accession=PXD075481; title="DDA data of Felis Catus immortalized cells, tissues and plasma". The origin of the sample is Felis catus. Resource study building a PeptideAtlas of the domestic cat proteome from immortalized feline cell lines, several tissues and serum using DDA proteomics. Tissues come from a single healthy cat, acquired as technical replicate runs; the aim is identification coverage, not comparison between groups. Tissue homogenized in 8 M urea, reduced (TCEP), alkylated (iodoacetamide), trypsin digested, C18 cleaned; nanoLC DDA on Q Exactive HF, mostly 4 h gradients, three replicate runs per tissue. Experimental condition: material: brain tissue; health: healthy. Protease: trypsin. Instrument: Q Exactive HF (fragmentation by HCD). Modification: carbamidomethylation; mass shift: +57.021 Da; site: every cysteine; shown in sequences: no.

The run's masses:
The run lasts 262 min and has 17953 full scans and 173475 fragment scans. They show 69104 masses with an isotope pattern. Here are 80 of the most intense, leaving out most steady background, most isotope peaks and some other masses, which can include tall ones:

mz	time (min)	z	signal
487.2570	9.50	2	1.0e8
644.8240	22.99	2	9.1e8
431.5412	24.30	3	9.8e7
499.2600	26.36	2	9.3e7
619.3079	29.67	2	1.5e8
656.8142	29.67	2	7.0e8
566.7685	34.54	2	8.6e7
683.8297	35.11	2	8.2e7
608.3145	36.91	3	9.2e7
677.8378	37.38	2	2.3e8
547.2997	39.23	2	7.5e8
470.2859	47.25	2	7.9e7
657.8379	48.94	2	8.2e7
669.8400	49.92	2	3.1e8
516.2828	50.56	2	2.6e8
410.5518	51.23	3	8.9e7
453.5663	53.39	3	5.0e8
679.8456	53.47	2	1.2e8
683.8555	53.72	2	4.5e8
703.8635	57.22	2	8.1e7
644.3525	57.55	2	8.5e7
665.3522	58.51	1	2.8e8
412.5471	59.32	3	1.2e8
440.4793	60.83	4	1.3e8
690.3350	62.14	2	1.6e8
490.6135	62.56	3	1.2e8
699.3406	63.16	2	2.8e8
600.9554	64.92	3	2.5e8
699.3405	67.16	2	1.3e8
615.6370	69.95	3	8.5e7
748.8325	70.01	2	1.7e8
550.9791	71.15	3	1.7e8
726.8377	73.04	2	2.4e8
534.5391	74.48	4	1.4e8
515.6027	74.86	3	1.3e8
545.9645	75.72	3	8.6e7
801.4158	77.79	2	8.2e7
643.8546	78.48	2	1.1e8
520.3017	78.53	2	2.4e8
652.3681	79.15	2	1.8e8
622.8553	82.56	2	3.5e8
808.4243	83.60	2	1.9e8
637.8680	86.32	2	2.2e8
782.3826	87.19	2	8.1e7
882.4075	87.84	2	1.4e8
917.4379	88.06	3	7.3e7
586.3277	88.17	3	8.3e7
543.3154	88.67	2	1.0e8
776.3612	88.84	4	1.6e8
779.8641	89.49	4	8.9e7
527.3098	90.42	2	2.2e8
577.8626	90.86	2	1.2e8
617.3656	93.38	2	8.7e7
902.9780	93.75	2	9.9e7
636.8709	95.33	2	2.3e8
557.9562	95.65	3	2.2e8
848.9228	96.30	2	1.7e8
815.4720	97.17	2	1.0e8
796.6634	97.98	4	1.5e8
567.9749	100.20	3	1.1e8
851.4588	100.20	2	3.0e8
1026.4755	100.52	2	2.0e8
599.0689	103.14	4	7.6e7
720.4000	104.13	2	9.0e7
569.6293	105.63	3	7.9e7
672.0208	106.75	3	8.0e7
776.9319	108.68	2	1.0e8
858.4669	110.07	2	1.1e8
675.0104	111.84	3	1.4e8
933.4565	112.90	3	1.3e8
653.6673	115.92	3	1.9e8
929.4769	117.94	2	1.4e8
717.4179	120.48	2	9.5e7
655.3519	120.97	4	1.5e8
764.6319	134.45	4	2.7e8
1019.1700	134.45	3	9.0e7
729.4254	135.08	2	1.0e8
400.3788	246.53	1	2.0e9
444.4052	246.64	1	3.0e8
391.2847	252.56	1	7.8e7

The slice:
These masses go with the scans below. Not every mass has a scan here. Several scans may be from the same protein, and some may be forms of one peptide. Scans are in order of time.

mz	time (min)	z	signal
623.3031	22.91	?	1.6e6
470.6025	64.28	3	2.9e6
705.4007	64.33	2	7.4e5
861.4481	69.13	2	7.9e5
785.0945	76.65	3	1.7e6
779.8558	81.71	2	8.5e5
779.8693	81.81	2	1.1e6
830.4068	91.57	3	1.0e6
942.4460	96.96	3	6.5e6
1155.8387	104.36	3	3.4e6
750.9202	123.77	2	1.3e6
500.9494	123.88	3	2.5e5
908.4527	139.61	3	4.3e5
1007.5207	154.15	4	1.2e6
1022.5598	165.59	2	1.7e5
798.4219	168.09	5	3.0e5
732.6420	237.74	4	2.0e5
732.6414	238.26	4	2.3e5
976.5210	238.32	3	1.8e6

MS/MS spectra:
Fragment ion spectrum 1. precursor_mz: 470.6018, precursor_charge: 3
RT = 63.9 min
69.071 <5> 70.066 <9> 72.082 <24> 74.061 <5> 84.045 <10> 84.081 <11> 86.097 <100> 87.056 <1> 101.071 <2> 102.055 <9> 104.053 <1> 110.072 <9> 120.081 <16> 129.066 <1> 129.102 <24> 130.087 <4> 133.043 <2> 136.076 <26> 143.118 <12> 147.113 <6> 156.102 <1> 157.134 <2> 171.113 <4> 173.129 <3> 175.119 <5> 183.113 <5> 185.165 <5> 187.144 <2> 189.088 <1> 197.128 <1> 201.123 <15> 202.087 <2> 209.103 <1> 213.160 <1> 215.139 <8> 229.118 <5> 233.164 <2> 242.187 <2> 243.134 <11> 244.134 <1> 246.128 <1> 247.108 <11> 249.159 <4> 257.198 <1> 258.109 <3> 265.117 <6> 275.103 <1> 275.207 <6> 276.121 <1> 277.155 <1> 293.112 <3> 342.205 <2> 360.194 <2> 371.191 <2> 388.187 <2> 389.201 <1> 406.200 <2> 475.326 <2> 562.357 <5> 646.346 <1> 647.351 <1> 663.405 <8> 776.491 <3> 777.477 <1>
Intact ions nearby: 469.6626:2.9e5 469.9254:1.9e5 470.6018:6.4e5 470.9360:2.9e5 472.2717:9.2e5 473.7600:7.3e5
Ranked matches:
1. EYIEVITSSIKK, 99%
Protein: BRICK1 subunit of SCAR/WAVE actin nucleating complex (BRK1, A0ABI7WZC4)
What each peak is: 72.082: immonium V, 74.061: y1++, 84.045: immonium E-H2O, 84.081: immonium K-NH3, 86.097: immonium L/I, 102.055: a1, 129.102: y1-H2O, 130.087: y1-NH3, 136.076: immonium Y, 147.113: y1, 173.129: SI-CO internal, 183.113: SI-H2O internal, 185.165: VI-CO internal, 187.144: IT-CO internal, 189.088: TS internal, 197.128: IT-H2O internal, 201.123: SI internal, 213.160: VI internal, 215.139: IT internal, 229.118: EV internal, 242.187: IK internal, 243.134: IE internal, 249.159: YI-CO internal, 257.198: y2-H2O, 258.109: TSS-H2O internal, 265.117: a2, 275.103: b2-H2O, 275.207: y2, 276.121: TSS internal, 277.155: YI internal, 293.112: b2, 342.205: IEV internal, 388.187: b3-H2O, 389.201: ITSS internal, 406.200: b3, 475.326: y4, 562.357: y5, 663.405: y6, 776.491: y7

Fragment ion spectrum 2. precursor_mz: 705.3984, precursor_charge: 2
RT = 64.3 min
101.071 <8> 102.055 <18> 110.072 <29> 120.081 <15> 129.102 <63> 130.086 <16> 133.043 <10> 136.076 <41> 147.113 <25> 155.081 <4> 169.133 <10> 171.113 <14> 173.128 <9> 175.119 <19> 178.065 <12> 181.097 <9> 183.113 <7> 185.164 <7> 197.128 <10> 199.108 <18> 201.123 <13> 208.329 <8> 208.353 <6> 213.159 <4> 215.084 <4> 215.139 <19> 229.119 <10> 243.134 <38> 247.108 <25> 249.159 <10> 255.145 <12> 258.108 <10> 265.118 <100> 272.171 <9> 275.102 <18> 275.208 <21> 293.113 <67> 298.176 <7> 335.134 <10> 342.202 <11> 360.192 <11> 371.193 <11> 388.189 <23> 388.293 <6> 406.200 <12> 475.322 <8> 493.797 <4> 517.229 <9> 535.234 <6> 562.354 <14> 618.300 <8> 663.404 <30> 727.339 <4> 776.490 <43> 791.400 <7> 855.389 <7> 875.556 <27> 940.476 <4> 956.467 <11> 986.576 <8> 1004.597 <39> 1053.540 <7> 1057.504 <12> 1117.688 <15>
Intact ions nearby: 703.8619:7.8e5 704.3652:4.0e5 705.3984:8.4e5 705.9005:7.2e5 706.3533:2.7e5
Same neutral mass as scan 1, at another charge and at about the same time. The peaks in common include scan 1's b2, b3, y1, y2, y4, y5, y6 and y7.
Ranked matches:
1. EYIEVITSSIKK, 99%
Protein: BRICK1 subunit of SCAR/WAVE actin nucleating complex (BRK1, A0ABI7WZC4)
What each peak is: 102.055: a1, 129.102: y1-H2O, 130.086: y1-NH3, 136.076: immonium Y, 147.113: y1, 173.128: SI-CO internal, 183.113: SI-H2O internal, 185.164: VI-CO internal, 197.128: IT-H2O internal, 201.123: SI internal, 213.159: VI internal, 215.139: IT internal, 229.119: EV internal, 243.134: IE internal, 265.118: a2, 275.102: b2-H2O, 275.208: y2, 293.113: b2, 342.202: IEV internal, 388.189: b3-H2O, 388.293: y3, 406.200: b3, 475.322: y4, 493.797: y9-H2O++, 517.229: b4-H2O, 535.234: b4, 562.354: y5, 663.404: y6, 776.490: y7, 875.556: y8, 986.576: y9-H2O, 1004.597: y9, 1117.688: y10

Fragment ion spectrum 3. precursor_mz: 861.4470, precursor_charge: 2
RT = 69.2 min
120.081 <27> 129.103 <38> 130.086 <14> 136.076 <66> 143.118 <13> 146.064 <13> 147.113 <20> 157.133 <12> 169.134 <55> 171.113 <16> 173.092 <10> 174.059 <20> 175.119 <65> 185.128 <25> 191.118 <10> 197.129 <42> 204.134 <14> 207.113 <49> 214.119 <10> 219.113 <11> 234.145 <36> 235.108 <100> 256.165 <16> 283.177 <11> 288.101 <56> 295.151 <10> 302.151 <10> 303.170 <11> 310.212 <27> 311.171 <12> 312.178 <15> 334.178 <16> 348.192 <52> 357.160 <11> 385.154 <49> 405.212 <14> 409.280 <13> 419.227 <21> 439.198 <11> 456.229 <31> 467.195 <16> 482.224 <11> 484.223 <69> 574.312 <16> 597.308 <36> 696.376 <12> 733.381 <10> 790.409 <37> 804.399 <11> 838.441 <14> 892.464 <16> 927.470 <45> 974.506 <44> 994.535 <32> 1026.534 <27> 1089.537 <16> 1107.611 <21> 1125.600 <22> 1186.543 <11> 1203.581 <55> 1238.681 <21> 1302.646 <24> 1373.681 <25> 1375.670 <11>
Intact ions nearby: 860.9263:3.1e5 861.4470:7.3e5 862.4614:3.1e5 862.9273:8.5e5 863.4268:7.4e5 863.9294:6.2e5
Ranked matches:
1. [Acetyl]-MNPVLVVHGGGASNISK, 99%
Protein: Isoaspartyl peptidase/L-asparaginase (ASRGL1, A0ABI8ARW8)
What each peak is: 129.103: y1-H2O, 130.086: y1-NH3, 146.064: a1, 147.113: y1, 174.059: b1, 234.145: y2, 288.101: b2, 310.212: PVL internal, 311.171: NPV internal, 357.160: a3, 385.154: b3, 409.280: PVLV internal, 456.229: a4, 467.195: b4-NH3, 484.223: b4, 597.308: b5, 696.376: b6, 733.381: y8, 790.409: y9, 927.470: y10, 1026.534: y11, 1125.600: y12, 1238.681: y13, 1375.670: b14

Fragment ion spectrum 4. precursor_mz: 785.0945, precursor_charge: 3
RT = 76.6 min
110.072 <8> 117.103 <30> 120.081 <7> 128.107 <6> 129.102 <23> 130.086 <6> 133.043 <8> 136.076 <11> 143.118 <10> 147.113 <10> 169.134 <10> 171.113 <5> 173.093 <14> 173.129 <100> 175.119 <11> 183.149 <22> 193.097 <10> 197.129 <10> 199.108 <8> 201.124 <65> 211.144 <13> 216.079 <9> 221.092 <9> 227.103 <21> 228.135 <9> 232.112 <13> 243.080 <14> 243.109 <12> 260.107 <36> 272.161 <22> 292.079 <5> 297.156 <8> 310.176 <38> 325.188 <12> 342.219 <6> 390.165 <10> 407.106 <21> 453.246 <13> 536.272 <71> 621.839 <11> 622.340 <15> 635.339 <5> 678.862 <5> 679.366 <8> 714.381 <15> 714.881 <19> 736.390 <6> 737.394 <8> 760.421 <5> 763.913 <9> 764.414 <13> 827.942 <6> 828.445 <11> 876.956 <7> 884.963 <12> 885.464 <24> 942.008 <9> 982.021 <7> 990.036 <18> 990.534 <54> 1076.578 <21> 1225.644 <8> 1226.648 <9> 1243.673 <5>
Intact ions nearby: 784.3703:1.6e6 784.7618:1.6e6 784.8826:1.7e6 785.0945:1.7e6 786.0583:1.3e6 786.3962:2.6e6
Ranked matches:
1. VPPWGRLHAGPGDAVPAGRADTR, 60%
2. something else, 40%
Protein: Protein kinase domain-containing protein (BRSK2, A0ABI7W6Z2), if the peptide is right
What each peak is: 110.072: immonium H, 169.134: a2, 175.119: y1, 197.129: b2, 982.021: b20++, 1225.644: b12, 1226.648: b12 M+1

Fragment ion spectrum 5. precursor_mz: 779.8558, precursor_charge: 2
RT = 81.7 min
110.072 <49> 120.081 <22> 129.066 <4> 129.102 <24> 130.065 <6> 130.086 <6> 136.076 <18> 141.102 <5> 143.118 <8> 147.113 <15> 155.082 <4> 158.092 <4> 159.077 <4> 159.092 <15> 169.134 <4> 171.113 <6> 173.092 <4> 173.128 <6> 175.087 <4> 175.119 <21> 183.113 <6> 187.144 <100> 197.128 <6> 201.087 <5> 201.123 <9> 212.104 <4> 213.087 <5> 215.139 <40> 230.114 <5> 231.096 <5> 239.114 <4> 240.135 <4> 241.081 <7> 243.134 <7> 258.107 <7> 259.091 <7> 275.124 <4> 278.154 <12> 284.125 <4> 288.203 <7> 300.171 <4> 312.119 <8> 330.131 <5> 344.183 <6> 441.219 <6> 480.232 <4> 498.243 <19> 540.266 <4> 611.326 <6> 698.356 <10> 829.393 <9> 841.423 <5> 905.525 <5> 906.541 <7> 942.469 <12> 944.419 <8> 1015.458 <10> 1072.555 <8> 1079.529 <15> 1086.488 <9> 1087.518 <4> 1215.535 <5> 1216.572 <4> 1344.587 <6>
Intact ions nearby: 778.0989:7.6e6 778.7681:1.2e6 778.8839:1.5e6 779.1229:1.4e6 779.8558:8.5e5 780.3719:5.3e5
Ranked matches:
1. TLEEAADMSLGYMK, 99%
Protein: Isoaspartyl peptidase/L-asparaginase (ASRGL1, A0ABI8ARW8)
What each peak is: 129.102: y1-H2O, 130.086: y1-NH3, 136.076: immonium Y, 143.118: LG-CO internal, 147.113: y1, 171.113: LG internal, 173.092: EA-CO internal, 173.128: SL-CO internal, 183.113: SL-H2O internal, 187.144: a2, 197.128: b2-H2O, 201.087: EA internal, 201.123: SL internal, 215.139: b2, 231.096: EE-CO internal, 241.081: EE-H2O internal, 243.134: LE internal, 258.107: AAD internal, 259.091: EE internal, 278.154: y2, 312.119: EEA-H2O internal, 330.131: EEA internal, 344.183: b3, 441.219: y3, 480.232: y4-H2O, 498.243: y4, 611.326: y5, 698.356: y6, 829.393: y7, 944.419: y8, 1015.458: y9, 1086.488: y10, 1215.535: y11, 1344.587: y12

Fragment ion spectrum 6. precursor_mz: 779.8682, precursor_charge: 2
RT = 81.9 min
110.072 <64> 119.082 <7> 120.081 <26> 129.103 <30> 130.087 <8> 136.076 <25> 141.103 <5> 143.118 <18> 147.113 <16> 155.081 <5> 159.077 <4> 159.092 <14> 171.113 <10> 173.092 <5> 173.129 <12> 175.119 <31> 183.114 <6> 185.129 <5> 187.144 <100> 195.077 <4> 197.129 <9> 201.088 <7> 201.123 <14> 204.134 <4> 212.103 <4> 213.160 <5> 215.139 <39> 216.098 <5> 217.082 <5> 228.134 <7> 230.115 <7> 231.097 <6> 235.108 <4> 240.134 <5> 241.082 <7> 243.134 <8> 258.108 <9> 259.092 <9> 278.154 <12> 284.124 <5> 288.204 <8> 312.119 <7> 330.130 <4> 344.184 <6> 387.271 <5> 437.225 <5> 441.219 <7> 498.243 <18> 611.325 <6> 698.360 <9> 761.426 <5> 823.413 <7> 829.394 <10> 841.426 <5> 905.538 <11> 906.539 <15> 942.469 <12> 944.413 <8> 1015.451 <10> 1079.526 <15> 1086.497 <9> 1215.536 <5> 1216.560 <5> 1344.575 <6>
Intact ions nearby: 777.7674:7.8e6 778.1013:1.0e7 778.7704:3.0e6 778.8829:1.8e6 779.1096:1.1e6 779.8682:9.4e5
Same precursor as scan 5 and at about the same time. Shared peaks include scan 5's y5, y6, y7, y8, y9, y10, y11 and y12.
Ranked matches:
1. TLEEAADMSLGYMK, 99%
Protein: Isoaspartyl peptidase/L-asparaginase (ASRGL1, A0ABI8ARW8)
What each peak is: 129.103: y1-H2O, 130.087: y1-NH3, 136.076: immonium Y, 147.113: y1, 187.144: a2, 197.129: b2-H2O, 215.139: b2, 258.108: AAD internal, 278.154: y2, 312.119: EEA-H2O internal, 330.130: EEA internal, 344.184: b3, 441.219: y3, 498.243: y4, 611.325: y5, 698.360: y6, 829.394: y7, 944.413: y8, 1015.451: y9, 1086.497: y10, 1215.536: y11, 1344.575: y12

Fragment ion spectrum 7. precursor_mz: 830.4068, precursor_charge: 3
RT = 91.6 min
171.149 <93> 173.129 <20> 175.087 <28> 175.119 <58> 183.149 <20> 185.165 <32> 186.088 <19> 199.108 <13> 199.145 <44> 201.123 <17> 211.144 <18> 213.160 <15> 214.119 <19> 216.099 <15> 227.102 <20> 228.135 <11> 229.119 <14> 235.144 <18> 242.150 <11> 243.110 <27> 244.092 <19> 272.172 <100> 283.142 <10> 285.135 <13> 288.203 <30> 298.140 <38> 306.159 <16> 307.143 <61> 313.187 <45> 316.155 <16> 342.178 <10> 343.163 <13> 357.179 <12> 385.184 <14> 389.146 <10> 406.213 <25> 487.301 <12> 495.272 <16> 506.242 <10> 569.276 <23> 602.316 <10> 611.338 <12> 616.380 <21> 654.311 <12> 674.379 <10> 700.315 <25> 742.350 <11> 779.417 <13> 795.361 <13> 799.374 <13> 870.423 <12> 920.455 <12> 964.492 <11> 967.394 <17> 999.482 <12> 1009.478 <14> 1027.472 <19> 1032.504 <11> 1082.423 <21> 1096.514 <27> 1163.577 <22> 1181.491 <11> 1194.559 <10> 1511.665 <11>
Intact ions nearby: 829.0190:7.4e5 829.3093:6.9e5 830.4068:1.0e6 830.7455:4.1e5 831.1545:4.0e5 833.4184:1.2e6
Ranked matches:
1. VVNAPIFHVNADDPEAVMYVCK via the M+1 peak, 95%
Protein: 2-oxoglutarate dehydrogenase complex component E1 (OGDH, A0ABI7XWC9)
What each peak is: 171.149: a2, 199.145: b2, 283.142: NAP internal, 298.140: PEA internal, 307.143: y2, 313.187: b3, 406.213: y3, 495.272: PIFH internal, 569.276: y4, 700.315: y5, 870.423: y7, 1096.514: y9, 1511.665: y13

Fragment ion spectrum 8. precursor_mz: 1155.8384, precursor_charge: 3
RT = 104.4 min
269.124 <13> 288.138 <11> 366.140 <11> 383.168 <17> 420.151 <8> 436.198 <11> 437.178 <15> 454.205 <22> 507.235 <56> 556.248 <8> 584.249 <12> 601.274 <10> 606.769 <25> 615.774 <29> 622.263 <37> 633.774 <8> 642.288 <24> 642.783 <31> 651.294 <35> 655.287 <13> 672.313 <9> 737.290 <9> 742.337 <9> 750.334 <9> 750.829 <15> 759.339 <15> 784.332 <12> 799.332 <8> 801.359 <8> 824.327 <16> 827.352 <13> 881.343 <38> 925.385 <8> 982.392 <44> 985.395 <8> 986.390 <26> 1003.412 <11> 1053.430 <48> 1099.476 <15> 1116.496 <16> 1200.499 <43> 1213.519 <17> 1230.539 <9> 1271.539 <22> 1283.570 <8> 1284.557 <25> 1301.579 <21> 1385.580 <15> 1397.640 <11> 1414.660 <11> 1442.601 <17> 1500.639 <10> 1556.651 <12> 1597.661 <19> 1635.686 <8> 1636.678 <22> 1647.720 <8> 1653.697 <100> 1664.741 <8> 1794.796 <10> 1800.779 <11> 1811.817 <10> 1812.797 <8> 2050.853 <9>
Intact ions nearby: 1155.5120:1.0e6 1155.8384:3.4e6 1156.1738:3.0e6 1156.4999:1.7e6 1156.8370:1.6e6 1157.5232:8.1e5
Ranked matches: no confident match

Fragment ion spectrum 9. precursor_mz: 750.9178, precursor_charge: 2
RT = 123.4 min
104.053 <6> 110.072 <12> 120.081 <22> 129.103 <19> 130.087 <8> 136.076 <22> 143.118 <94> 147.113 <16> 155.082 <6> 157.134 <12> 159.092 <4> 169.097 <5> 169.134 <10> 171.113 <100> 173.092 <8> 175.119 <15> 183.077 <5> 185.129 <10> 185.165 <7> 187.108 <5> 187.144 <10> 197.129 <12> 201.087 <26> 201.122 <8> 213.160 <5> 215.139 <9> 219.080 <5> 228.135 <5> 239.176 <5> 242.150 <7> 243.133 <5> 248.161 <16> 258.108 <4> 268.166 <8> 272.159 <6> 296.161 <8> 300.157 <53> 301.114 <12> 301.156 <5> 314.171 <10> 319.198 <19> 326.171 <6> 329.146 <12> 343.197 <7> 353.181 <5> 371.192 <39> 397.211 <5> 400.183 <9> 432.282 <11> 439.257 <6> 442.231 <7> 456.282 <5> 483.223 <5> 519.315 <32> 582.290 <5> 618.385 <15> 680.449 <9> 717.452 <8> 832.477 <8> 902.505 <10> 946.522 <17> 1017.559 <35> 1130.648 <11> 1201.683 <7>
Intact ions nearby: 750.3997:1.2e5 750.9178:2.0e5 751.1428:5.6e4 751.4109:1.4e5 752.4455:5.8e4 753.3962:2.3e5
Ranked matches:
1. GLEAIANDVVSLATK, 99%
Protein: Acetyltransferase component of pyruvate dehydrogenase complex (DLAT, A0ABI7ZC99)
What each peak is: 129.103: y1-H2O, 130.087: y1-NH3, 143.118: a2, 147.113: y1, 155.082: AT-H2O internal, 157.134: AI-CO internal, 169.097: VS-H2O internal, 171.113: b2, 173.092: AT internal, 183.077: EA-H2O internal, 185.129: AI internal, 187.108: VS internal, 201.087: EA internal, 201.122: SL internal, 215.139: LE-CO internal, 243.133: LE internal, 248.161: y2, 272.159: a3, 296.161: LEA-H2O internal, 300.157: b3, 301.114: AND internal, 314.171: LEA internal, 319.198: y3, 329.146: NDV internal, 343.197: a4, 353.181: b4-H2O, 371.192: b4, 400.183: ANDV internal, 432.282: y4, 519.315: y5, 618.385: y6, 717.452: y7, 832.477: y8, 946.522: y9, 1017.559: y10, 1130.648: y11, 1201.683: y12

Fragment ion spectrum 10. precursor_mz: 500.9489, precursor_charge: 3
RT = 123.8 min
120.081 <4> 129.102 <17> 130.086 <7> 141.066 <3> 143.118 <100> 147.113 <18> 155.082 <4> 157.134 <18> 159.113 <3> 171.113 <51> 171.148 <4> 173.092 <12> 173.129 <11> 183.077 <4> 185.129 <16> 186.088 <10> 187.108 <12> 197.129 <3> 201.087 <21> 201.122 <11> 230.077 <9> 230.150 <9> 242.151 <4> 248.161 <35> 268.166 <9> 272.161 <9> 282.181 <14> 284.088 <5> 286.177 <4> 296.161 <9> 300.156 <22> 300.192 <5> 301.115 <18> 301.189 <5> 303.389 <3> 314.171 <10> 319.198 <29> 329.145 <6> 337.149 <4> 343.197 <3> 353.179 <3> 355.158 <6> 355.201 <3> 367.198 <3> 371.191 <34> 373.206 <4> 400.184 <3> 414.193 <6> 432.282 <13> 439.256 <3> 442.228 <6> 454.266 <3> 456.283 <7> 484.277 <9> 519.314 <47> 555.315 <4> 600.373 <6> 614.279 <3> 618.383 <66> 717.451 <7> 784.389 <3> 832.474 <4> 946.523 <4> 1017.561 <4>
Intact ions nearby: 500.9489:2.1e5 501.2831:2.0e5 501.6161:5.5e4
Same neutral mass as scan 9, in a different charge state and at about the same time. Recurring here: that scan's y3, y4, y5, y6, y7, y8, y9 and y10.
Ranked matches:
1. GLEAIANDVVSLATK, 99%
Protein: Acetyltransferase component of pyruvate dehydrogenase complex (DLAT, A0ABI7ZC99)
What each peak is: 129.102: y1-H2O, 130.086: y1-NH3, 143.118: a2, 147.113: y1, 155.082: AT-H2O internal, 157.134: AI-CO internal, 159.113: VS-CO internal, 171.113: b2, 173.092: AT internal, 173.129: SL-CO internal, 183.077: EA-H2O internal, 185.129: AI internal, 186.088: AN internal, 187.108: VS internal, 201.087: EA internal, 201.122: SL internal, 230.077: ND internal, 230.150: y2-H2O, 248.161: y2, 268.166: VVS-H2O internal, 272.161: a3, 282.181: VSL-H2O internal, 286.177: VVS internal, 296.161: LEA-H2O internal, 300.156: b3, 300.192: VSL internal, 301.115: AND internal, 301.189: y3-H2O, 314.171: LEA internal, 319.198: y3, 329.145: NDV internal, 343.197: a4, 353.179: b4-H2O, 371.191: b4, 373.206: SLAT internal, 400.184: ANDV internal, 432.282: y4, 456.283: a5, 484.277: b5, 519.314: y5, 555.315: b6, 600.373: y6-H2O, 618.383: y6, 717.451: y7, 784.389: b8, 832.474: y8, 946.523: y9, 1017.561: y10

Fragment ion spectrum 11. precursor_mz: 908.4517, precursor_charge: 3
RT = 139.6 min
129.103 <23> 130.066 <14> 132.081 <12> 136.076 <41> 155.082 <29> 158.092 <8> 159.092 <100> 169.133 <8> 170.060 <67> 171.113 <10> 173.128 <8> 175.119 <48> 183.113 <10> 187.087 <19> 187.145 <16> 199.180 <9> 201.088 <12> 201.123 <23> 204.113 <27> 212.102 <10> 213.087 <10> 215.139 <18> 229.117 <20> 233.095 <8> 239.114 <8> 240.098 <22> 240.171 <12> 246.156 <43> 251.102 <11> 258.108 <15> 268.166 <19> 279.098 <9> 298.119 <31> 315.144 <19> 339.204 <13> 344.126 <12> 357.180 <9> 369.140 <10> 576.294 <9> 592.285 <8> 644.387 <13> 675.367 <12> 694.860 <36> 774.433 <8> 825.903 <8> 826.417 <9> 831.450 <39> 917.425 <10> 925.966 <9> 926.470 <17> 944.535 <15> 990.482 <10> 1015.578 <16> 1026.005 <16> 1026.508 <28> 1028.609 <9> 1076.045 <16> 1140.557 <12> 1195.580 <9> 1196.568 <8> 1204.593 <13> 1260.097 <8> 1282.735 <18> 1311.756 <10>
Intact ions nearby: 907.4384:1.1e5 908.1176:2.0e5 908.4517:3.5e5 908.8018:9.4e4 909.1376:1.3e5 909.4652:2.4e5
Ranked matches:
1. TLYPGQGNNSYVFPGIALGVVACGLR, 90%
Protein: Malic enzyme (ME1, A0ABI7X4M8)
What each peak is: 136.076: immonium Y, 158.092: y1-NH3, 175.119: y1, 187.145: a2, 215.139: b2, 268.166: PGI internal, 339.204: PGIA internal, 576.294: y5, 675.367: y6, 774.433: y7, 831.450: y8, 944.535: y9, 1015.578: y10, 1282.735: y13

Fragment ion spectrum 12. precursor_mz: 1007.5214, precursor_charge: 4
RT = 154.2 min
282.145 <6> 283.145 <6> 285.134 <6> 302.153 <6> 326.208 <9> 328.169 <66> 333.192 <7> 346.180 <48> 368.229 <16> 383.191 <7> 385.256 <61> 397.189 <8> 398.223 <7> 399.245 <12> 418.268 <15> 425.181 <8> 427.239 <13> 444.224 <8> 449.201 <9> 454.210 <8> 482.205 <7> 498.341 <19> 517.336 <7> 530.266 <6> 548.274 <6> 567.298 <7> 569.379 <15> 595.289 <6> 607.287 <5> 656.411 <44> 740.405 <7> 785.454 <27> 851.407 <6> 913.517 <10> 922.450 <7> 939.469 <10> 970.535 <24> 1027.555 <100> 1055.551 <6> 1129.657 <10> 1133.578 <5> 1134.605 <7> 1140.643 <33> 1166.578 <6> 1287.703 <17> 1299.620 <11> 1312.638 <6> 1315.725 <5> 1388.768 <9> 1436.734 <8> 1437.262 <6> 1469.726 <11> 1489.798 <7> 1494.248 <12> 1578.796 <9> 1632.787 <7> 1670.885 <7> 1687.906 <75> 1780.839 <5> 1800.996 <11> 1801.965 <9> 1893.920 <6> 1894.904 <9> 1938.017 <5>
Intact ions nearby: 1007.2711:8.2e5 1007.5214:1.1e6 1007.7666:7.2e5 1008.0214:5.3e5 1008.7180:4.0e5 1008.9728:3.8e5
Ranked matches:
1. MLTVGGFYGLDESDLDKVFHLPTTTFIGGQESALPLR via the M+2 peak, 90%
Protein: 2-oxoglutarate dehydrogenase complex component E1 (OGDH, A0ABI7XWC9)
What each peak is: 285.134: FH internal, 328.169: b3-H2O, 346.180: b3, 368.229: y3-NH3, 385.256: y3, 398.223: FHL internal, 425.181: GGFY internal, 427.239: b4-H2O, 449.201: YGLD internal, 498.341: y4, 548.274: PTTTF internal, 569.379: y5, 656.411: y6, 785.454: y7, 851.407: b8-H2O, 913.517: y8, 970.535: y9, 1027.555: y10, 1140.643: y11, 1287.703: y12, 1388.768: y13, 1489.798: y14, 1670.885: y16-NH3, 1687.906: y16, 1800.996: y17

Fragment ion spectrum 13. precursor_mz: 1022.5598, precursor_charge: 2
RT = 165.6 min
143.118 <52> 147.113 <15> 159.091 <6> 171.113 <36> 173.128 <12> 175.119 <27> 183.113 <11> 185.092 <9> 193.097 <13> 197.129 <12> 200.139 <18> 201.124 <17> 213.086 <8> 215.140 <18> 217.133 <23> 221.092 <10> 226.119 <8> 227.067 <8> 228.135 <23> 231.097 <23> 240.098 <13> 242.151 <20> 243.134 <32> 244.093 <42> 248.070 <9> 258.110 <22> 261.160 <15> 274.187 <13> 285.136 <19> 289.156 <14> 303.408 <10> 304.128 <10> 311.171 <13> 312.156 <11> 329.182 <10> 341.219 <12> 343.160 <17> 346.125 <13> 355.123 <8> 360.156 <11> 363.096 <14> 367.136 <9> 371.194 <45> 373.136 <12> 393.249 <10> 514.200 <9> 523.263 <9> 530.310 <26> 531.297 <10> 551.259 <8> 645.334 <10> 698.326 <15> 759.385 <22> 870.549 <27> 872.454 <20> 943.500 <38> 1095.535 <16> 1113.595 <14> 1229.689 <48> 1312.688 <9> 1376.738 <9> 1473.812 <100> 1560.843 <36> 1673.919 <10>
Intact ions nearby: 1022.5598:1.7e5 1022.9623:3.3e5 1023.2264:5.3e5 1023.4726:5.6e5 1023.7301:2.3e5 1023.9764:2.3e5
Ranked matches:
1. IEQLSPFPFDLLLQEVR, 99%
Protein: 2-oxoglutarate dehydrogenase complex component E1 (OGDH, A0ABI7XWC9)
What each peak is: 175.119: y1, 215.140: a2, 243.134: b2, 274.187: y2, 311.171: QLS-H2O internal, 329.182: QLS internal, 360.156: PFD internal, 371.194: b3, 531.297: y4, 870.549: y7, 1229.689: y10, 1376.738: y11, 1473.812: y12, 1560.843: y13, 1673.919: y14

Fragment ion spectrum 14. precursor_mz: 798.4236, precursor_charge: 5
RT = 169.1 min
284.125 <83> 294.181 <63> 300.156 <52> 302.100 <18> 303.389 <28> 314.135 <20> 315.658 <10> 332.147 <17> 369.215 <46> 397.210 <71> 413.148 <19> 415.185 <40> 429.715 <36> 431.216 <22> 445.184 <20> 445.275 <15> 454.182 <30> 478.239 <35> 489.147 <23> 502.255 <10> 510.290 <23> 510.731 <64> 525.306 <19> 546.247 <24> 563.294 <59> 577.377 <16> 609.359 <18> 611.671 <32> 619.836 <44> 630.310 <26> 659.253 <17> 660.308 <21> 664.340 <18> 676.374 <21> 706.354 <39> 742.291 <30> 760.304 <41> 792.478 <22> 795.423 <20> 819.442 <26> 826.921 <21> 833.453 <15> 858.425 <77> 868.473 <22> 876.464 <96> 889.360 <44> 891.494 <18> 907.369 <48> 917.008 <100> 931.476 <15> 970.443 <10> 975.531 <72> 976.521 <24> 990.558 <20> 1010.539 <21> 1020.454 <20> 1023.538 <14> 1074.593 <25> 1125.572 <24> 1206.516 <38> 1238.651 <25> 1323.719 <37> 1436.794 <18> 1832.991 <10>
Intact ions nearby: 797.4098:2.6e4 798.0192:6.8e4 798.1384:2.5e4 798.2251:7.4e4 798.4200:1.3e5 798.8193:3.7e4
Ranked matches:
1. GHHVAQLDPLGILDADLDSSVPADIISSTDKLDLAVFK via the M+2 peak, 90%
Protein: 2-oxoglutarate dehydrogenase complex component E1 (OGDH, A0ABI7XWC9)
What each peak is: 284.125: PAD internal, 294.181: y2, 300.156: LDA internal, 302.100: DAD internal, 314.135: b3-H2O, 315.658: b6++, 332.147: b3, 397.210: PADI internal, 415.185: LDAD internal, 429.715: b8++, 431.216: b4, 478.239: b9++, 502.255: b5, 510.290: PADII internal, 563.294: b11++, 577.377: y5, 609.359: PLGILD internal, 611.671: y17+++, 619.836: b12++, 630.310: b6, 676.374: b13++, 826.921: b16++, 858.425: b8, 868.473: y16++, 917.008: y17++, 1125.572: b11, 1238.651: b12, 1323.719: y12, 1436.794: y13, 1832.991: y17

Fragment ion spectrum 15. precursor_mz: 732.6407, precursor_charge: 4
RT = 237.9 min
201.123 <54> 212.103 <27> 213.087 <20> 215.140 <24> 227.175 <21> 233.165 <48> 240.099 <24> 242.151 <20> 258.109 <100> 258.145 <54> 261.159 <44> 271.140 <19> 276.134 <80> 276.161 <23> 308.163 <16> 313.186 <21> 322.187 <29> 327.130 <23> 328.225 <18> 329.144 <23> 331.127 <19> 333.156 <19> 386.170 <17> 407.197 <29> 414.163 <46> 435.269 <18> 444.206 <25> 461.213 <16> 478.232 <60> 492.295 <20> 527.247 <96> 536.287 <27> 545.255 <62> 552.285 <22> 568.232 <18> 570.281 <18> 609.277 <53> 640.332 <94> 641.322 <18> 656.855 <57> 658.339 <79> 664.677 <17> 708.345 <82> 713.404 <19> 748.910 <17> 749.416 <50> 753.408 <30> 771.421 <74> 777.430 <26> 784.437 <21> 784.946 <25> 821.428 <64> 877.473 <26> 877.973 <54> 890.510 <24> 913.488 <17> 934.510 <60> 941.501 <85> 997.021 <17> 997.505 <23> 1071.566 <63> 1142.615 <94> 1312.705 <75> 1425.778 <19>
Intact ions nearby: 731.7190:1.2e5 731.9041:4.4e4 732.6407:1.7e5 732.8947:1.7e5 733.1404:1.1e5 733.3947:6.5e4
Ranked matches:
1. LSDQTILFQGAGEAALGIAHLIVMAMEK, 99%
Protein: Malic enzyme (ME1, A0ABI7X4M8)
What each peak is: 201.123: b2, 215.140: TI internal, 227.175: IL internal, 233.165: LF-CO internal, 240.099: AGE-H2O internal, 242.151: ALG internal, 258.109: AGE internal, 258.145: y2-H2O, 261.159: LF internal, 276.134: FQ internal, 313.186: AALG internal, 322.187: IAH internal, 328.225: TIL internal, 329.144: AGEA internal, 333.156: FQG internal, 407.197: y3, 435.269: IAHL internal, 444.206: b4, 461.213: y4-NH3, 478.232: y4, 527.247: b5-H2O, 536.287: y9++, 545.255: b5, 609.277: y5, 640.332: b6-H2O, 641.322: b6-NH3, 656.855: y12++, 658.339: b6, 708.345: y6, 713.404: y13++, 748.910: y14++, 753.408: b7-H2O, 771.421: b7, 784.437: y15++, 821.428: y7, 877.473: y17++, 877.973: y17++ M+1, 934.510: y8, 941.501: y19++, 997.021: y20-NH3++, 997.505: b20++, 1071.566: y9, 1142.615: y10, 1312.705: y12, 1425.778: y13

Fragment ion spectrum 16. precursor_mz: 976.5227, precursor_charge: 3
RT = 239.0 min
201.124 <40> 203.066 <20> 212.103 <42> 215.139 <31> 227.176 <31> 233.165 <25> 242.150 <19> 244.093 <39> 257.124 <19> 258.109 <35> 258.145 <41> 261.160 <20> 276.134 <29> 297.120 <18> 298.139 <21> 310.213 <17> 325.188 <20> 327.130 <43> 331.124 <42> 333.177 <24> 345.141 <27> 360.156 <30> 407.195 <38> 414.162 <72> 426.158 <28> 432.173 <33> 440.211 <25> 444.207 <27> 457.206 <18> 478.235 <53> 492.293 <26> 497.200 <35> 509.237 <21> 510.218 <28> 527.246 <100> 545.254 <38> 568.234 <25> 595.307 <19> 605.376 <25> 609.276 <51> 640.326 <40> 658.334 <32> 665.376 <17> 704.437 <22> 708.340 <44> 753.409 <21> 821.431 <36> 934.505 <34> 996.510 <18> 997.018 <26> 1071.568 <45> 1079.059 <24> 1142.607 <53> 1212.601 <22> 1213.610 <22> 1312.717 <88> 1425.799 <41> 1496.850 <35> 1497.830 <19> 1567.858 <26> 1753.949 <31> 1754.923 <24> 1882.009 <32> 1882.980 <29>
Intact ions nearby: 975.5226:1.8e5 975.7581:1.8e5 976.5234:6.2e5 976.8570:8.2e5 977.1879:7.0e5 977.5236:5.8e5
Same neutral mass as scan 15, in a different charge state. Recurring here: that scan's y5, y6, y7, y8, y9, y10, y12 and y13.
Ranked matches:
1. LSDQTILFQGAGEAALGIAHLIVMAMEK, 99%
Protein: Malic enzyme (ME1, A0ABI7X4M8)
What each peak is: 201.124: b2, 203.066: SD internal, 215.139: TI internal, 227.176: IL internal, 233.165: LF-CO internal, 242.150: ALG internal, 244.093: DQ internal, 257.124: QGA internal, 258.109: AGE internal, 258.145: y2-H2O, 261.160: LF internal, 276.134: FQ internal, 298.139: b3-H2O, 327.130: DQT-H2O internal, 331.124: SDQ internal, 345.141: DQT internal, 407.195: y3, 432.173: SDQT internal, 444.207: b4, 478.235: y4, 527.246: b5-H2O, 545.254: b5, 609.276: y5, 640.326: b6-H2O, 658.334: b6, 708.340: y6, 753.409: b7-H2O, 821.431: y7, 934.505: y8, 996.510: y20-H2O++, 997.018: y20-NH3++, 1071.568: y9, 1079.059: y21++, 1142.607: y10, 1213.610: b12-H2O, 1312.717: y12, 1425.799: y13, 1496.850: y14, 1567.858: y15, 1753.949: y17, 1882.009: y19

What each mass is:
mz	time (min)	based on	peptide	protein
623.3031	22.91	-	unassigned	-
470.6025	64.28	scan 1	EYIEVITSSIKK	BRK1
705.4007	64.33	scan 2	EYIEVITSSIKK	BRK1
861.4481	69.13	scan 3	[Acetyl]-MNPVLVVHGGGASNISK	ASRGL1
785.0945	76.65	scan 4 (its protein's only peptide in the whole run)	VPPWGRLHAGPGDAVPAGRADTR (uncertain)	BRSK2, if the peptide is right (rests on one peptide)
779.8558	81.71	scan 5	TLEEAADMSLGYMK	ASRGL1
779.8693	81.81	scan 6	TLEEAADMSLGYMK	ASRGL1
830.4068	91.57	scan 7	VVNAPIFHVNADDPEAVMYVCK via the M+1 peak	OGDH
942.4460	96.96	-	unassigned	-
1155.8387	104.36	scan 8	unassigned	-
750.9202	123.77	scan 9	GLEAIANDVVSLATK	DLAT
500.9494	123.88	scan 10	GLEAIANDVVSLATK	DLAT
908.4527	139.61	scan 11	TLYPGQGNNSYVFPGIALGVVACGLR	ME1
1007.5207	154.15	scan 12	MLTVGGFYGLDESDLDKVFHLPTTTFIGGQESALPLR via the M+2 peak	OGDH
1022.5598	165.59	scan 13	IEQLSPFPFDLLLQEVR	OGDH
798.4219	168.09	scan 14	GHHVAQLDPLGILDADLDSSVPADIISSTDKLDLAVFK via the M+2 peak	OGDH
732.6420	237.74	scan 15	LSDQTILFQGAGEAALGIAHLIVMAMEK	ME1
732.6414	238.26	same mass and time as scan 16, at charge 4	LSDQTILFQGAGEAALGIAHLIVMAMEK	ME1
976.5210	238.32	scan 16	LSDQTILFQGAGEAALGIAHLIVMAMEK	ME1

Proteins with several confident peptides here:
- Scans 3, 5 and 6: 2 peptides of Isoaspartyl peptidase/L-asparaginase (ASRGL1, A0ABI8ARW8). These scans cover residues 176-192 and 418-431 of its 483 residues.
- Scans 7, 12, 13 and 14: 4 peptides of 2-oxoglutarate dehydrogenase complex component E1 (OGDH, A0ABI7XWC9). These scans cover residues 318-355, 360-396, 659-680 and 1122-1138 of its 1215 residues.
- Scans 11, 15 and 16: 2 peptides of Malic enzyme (ME1, A0ABI7X4M8). These scans cover residues 304-331 and 458-483 of its 584 residues.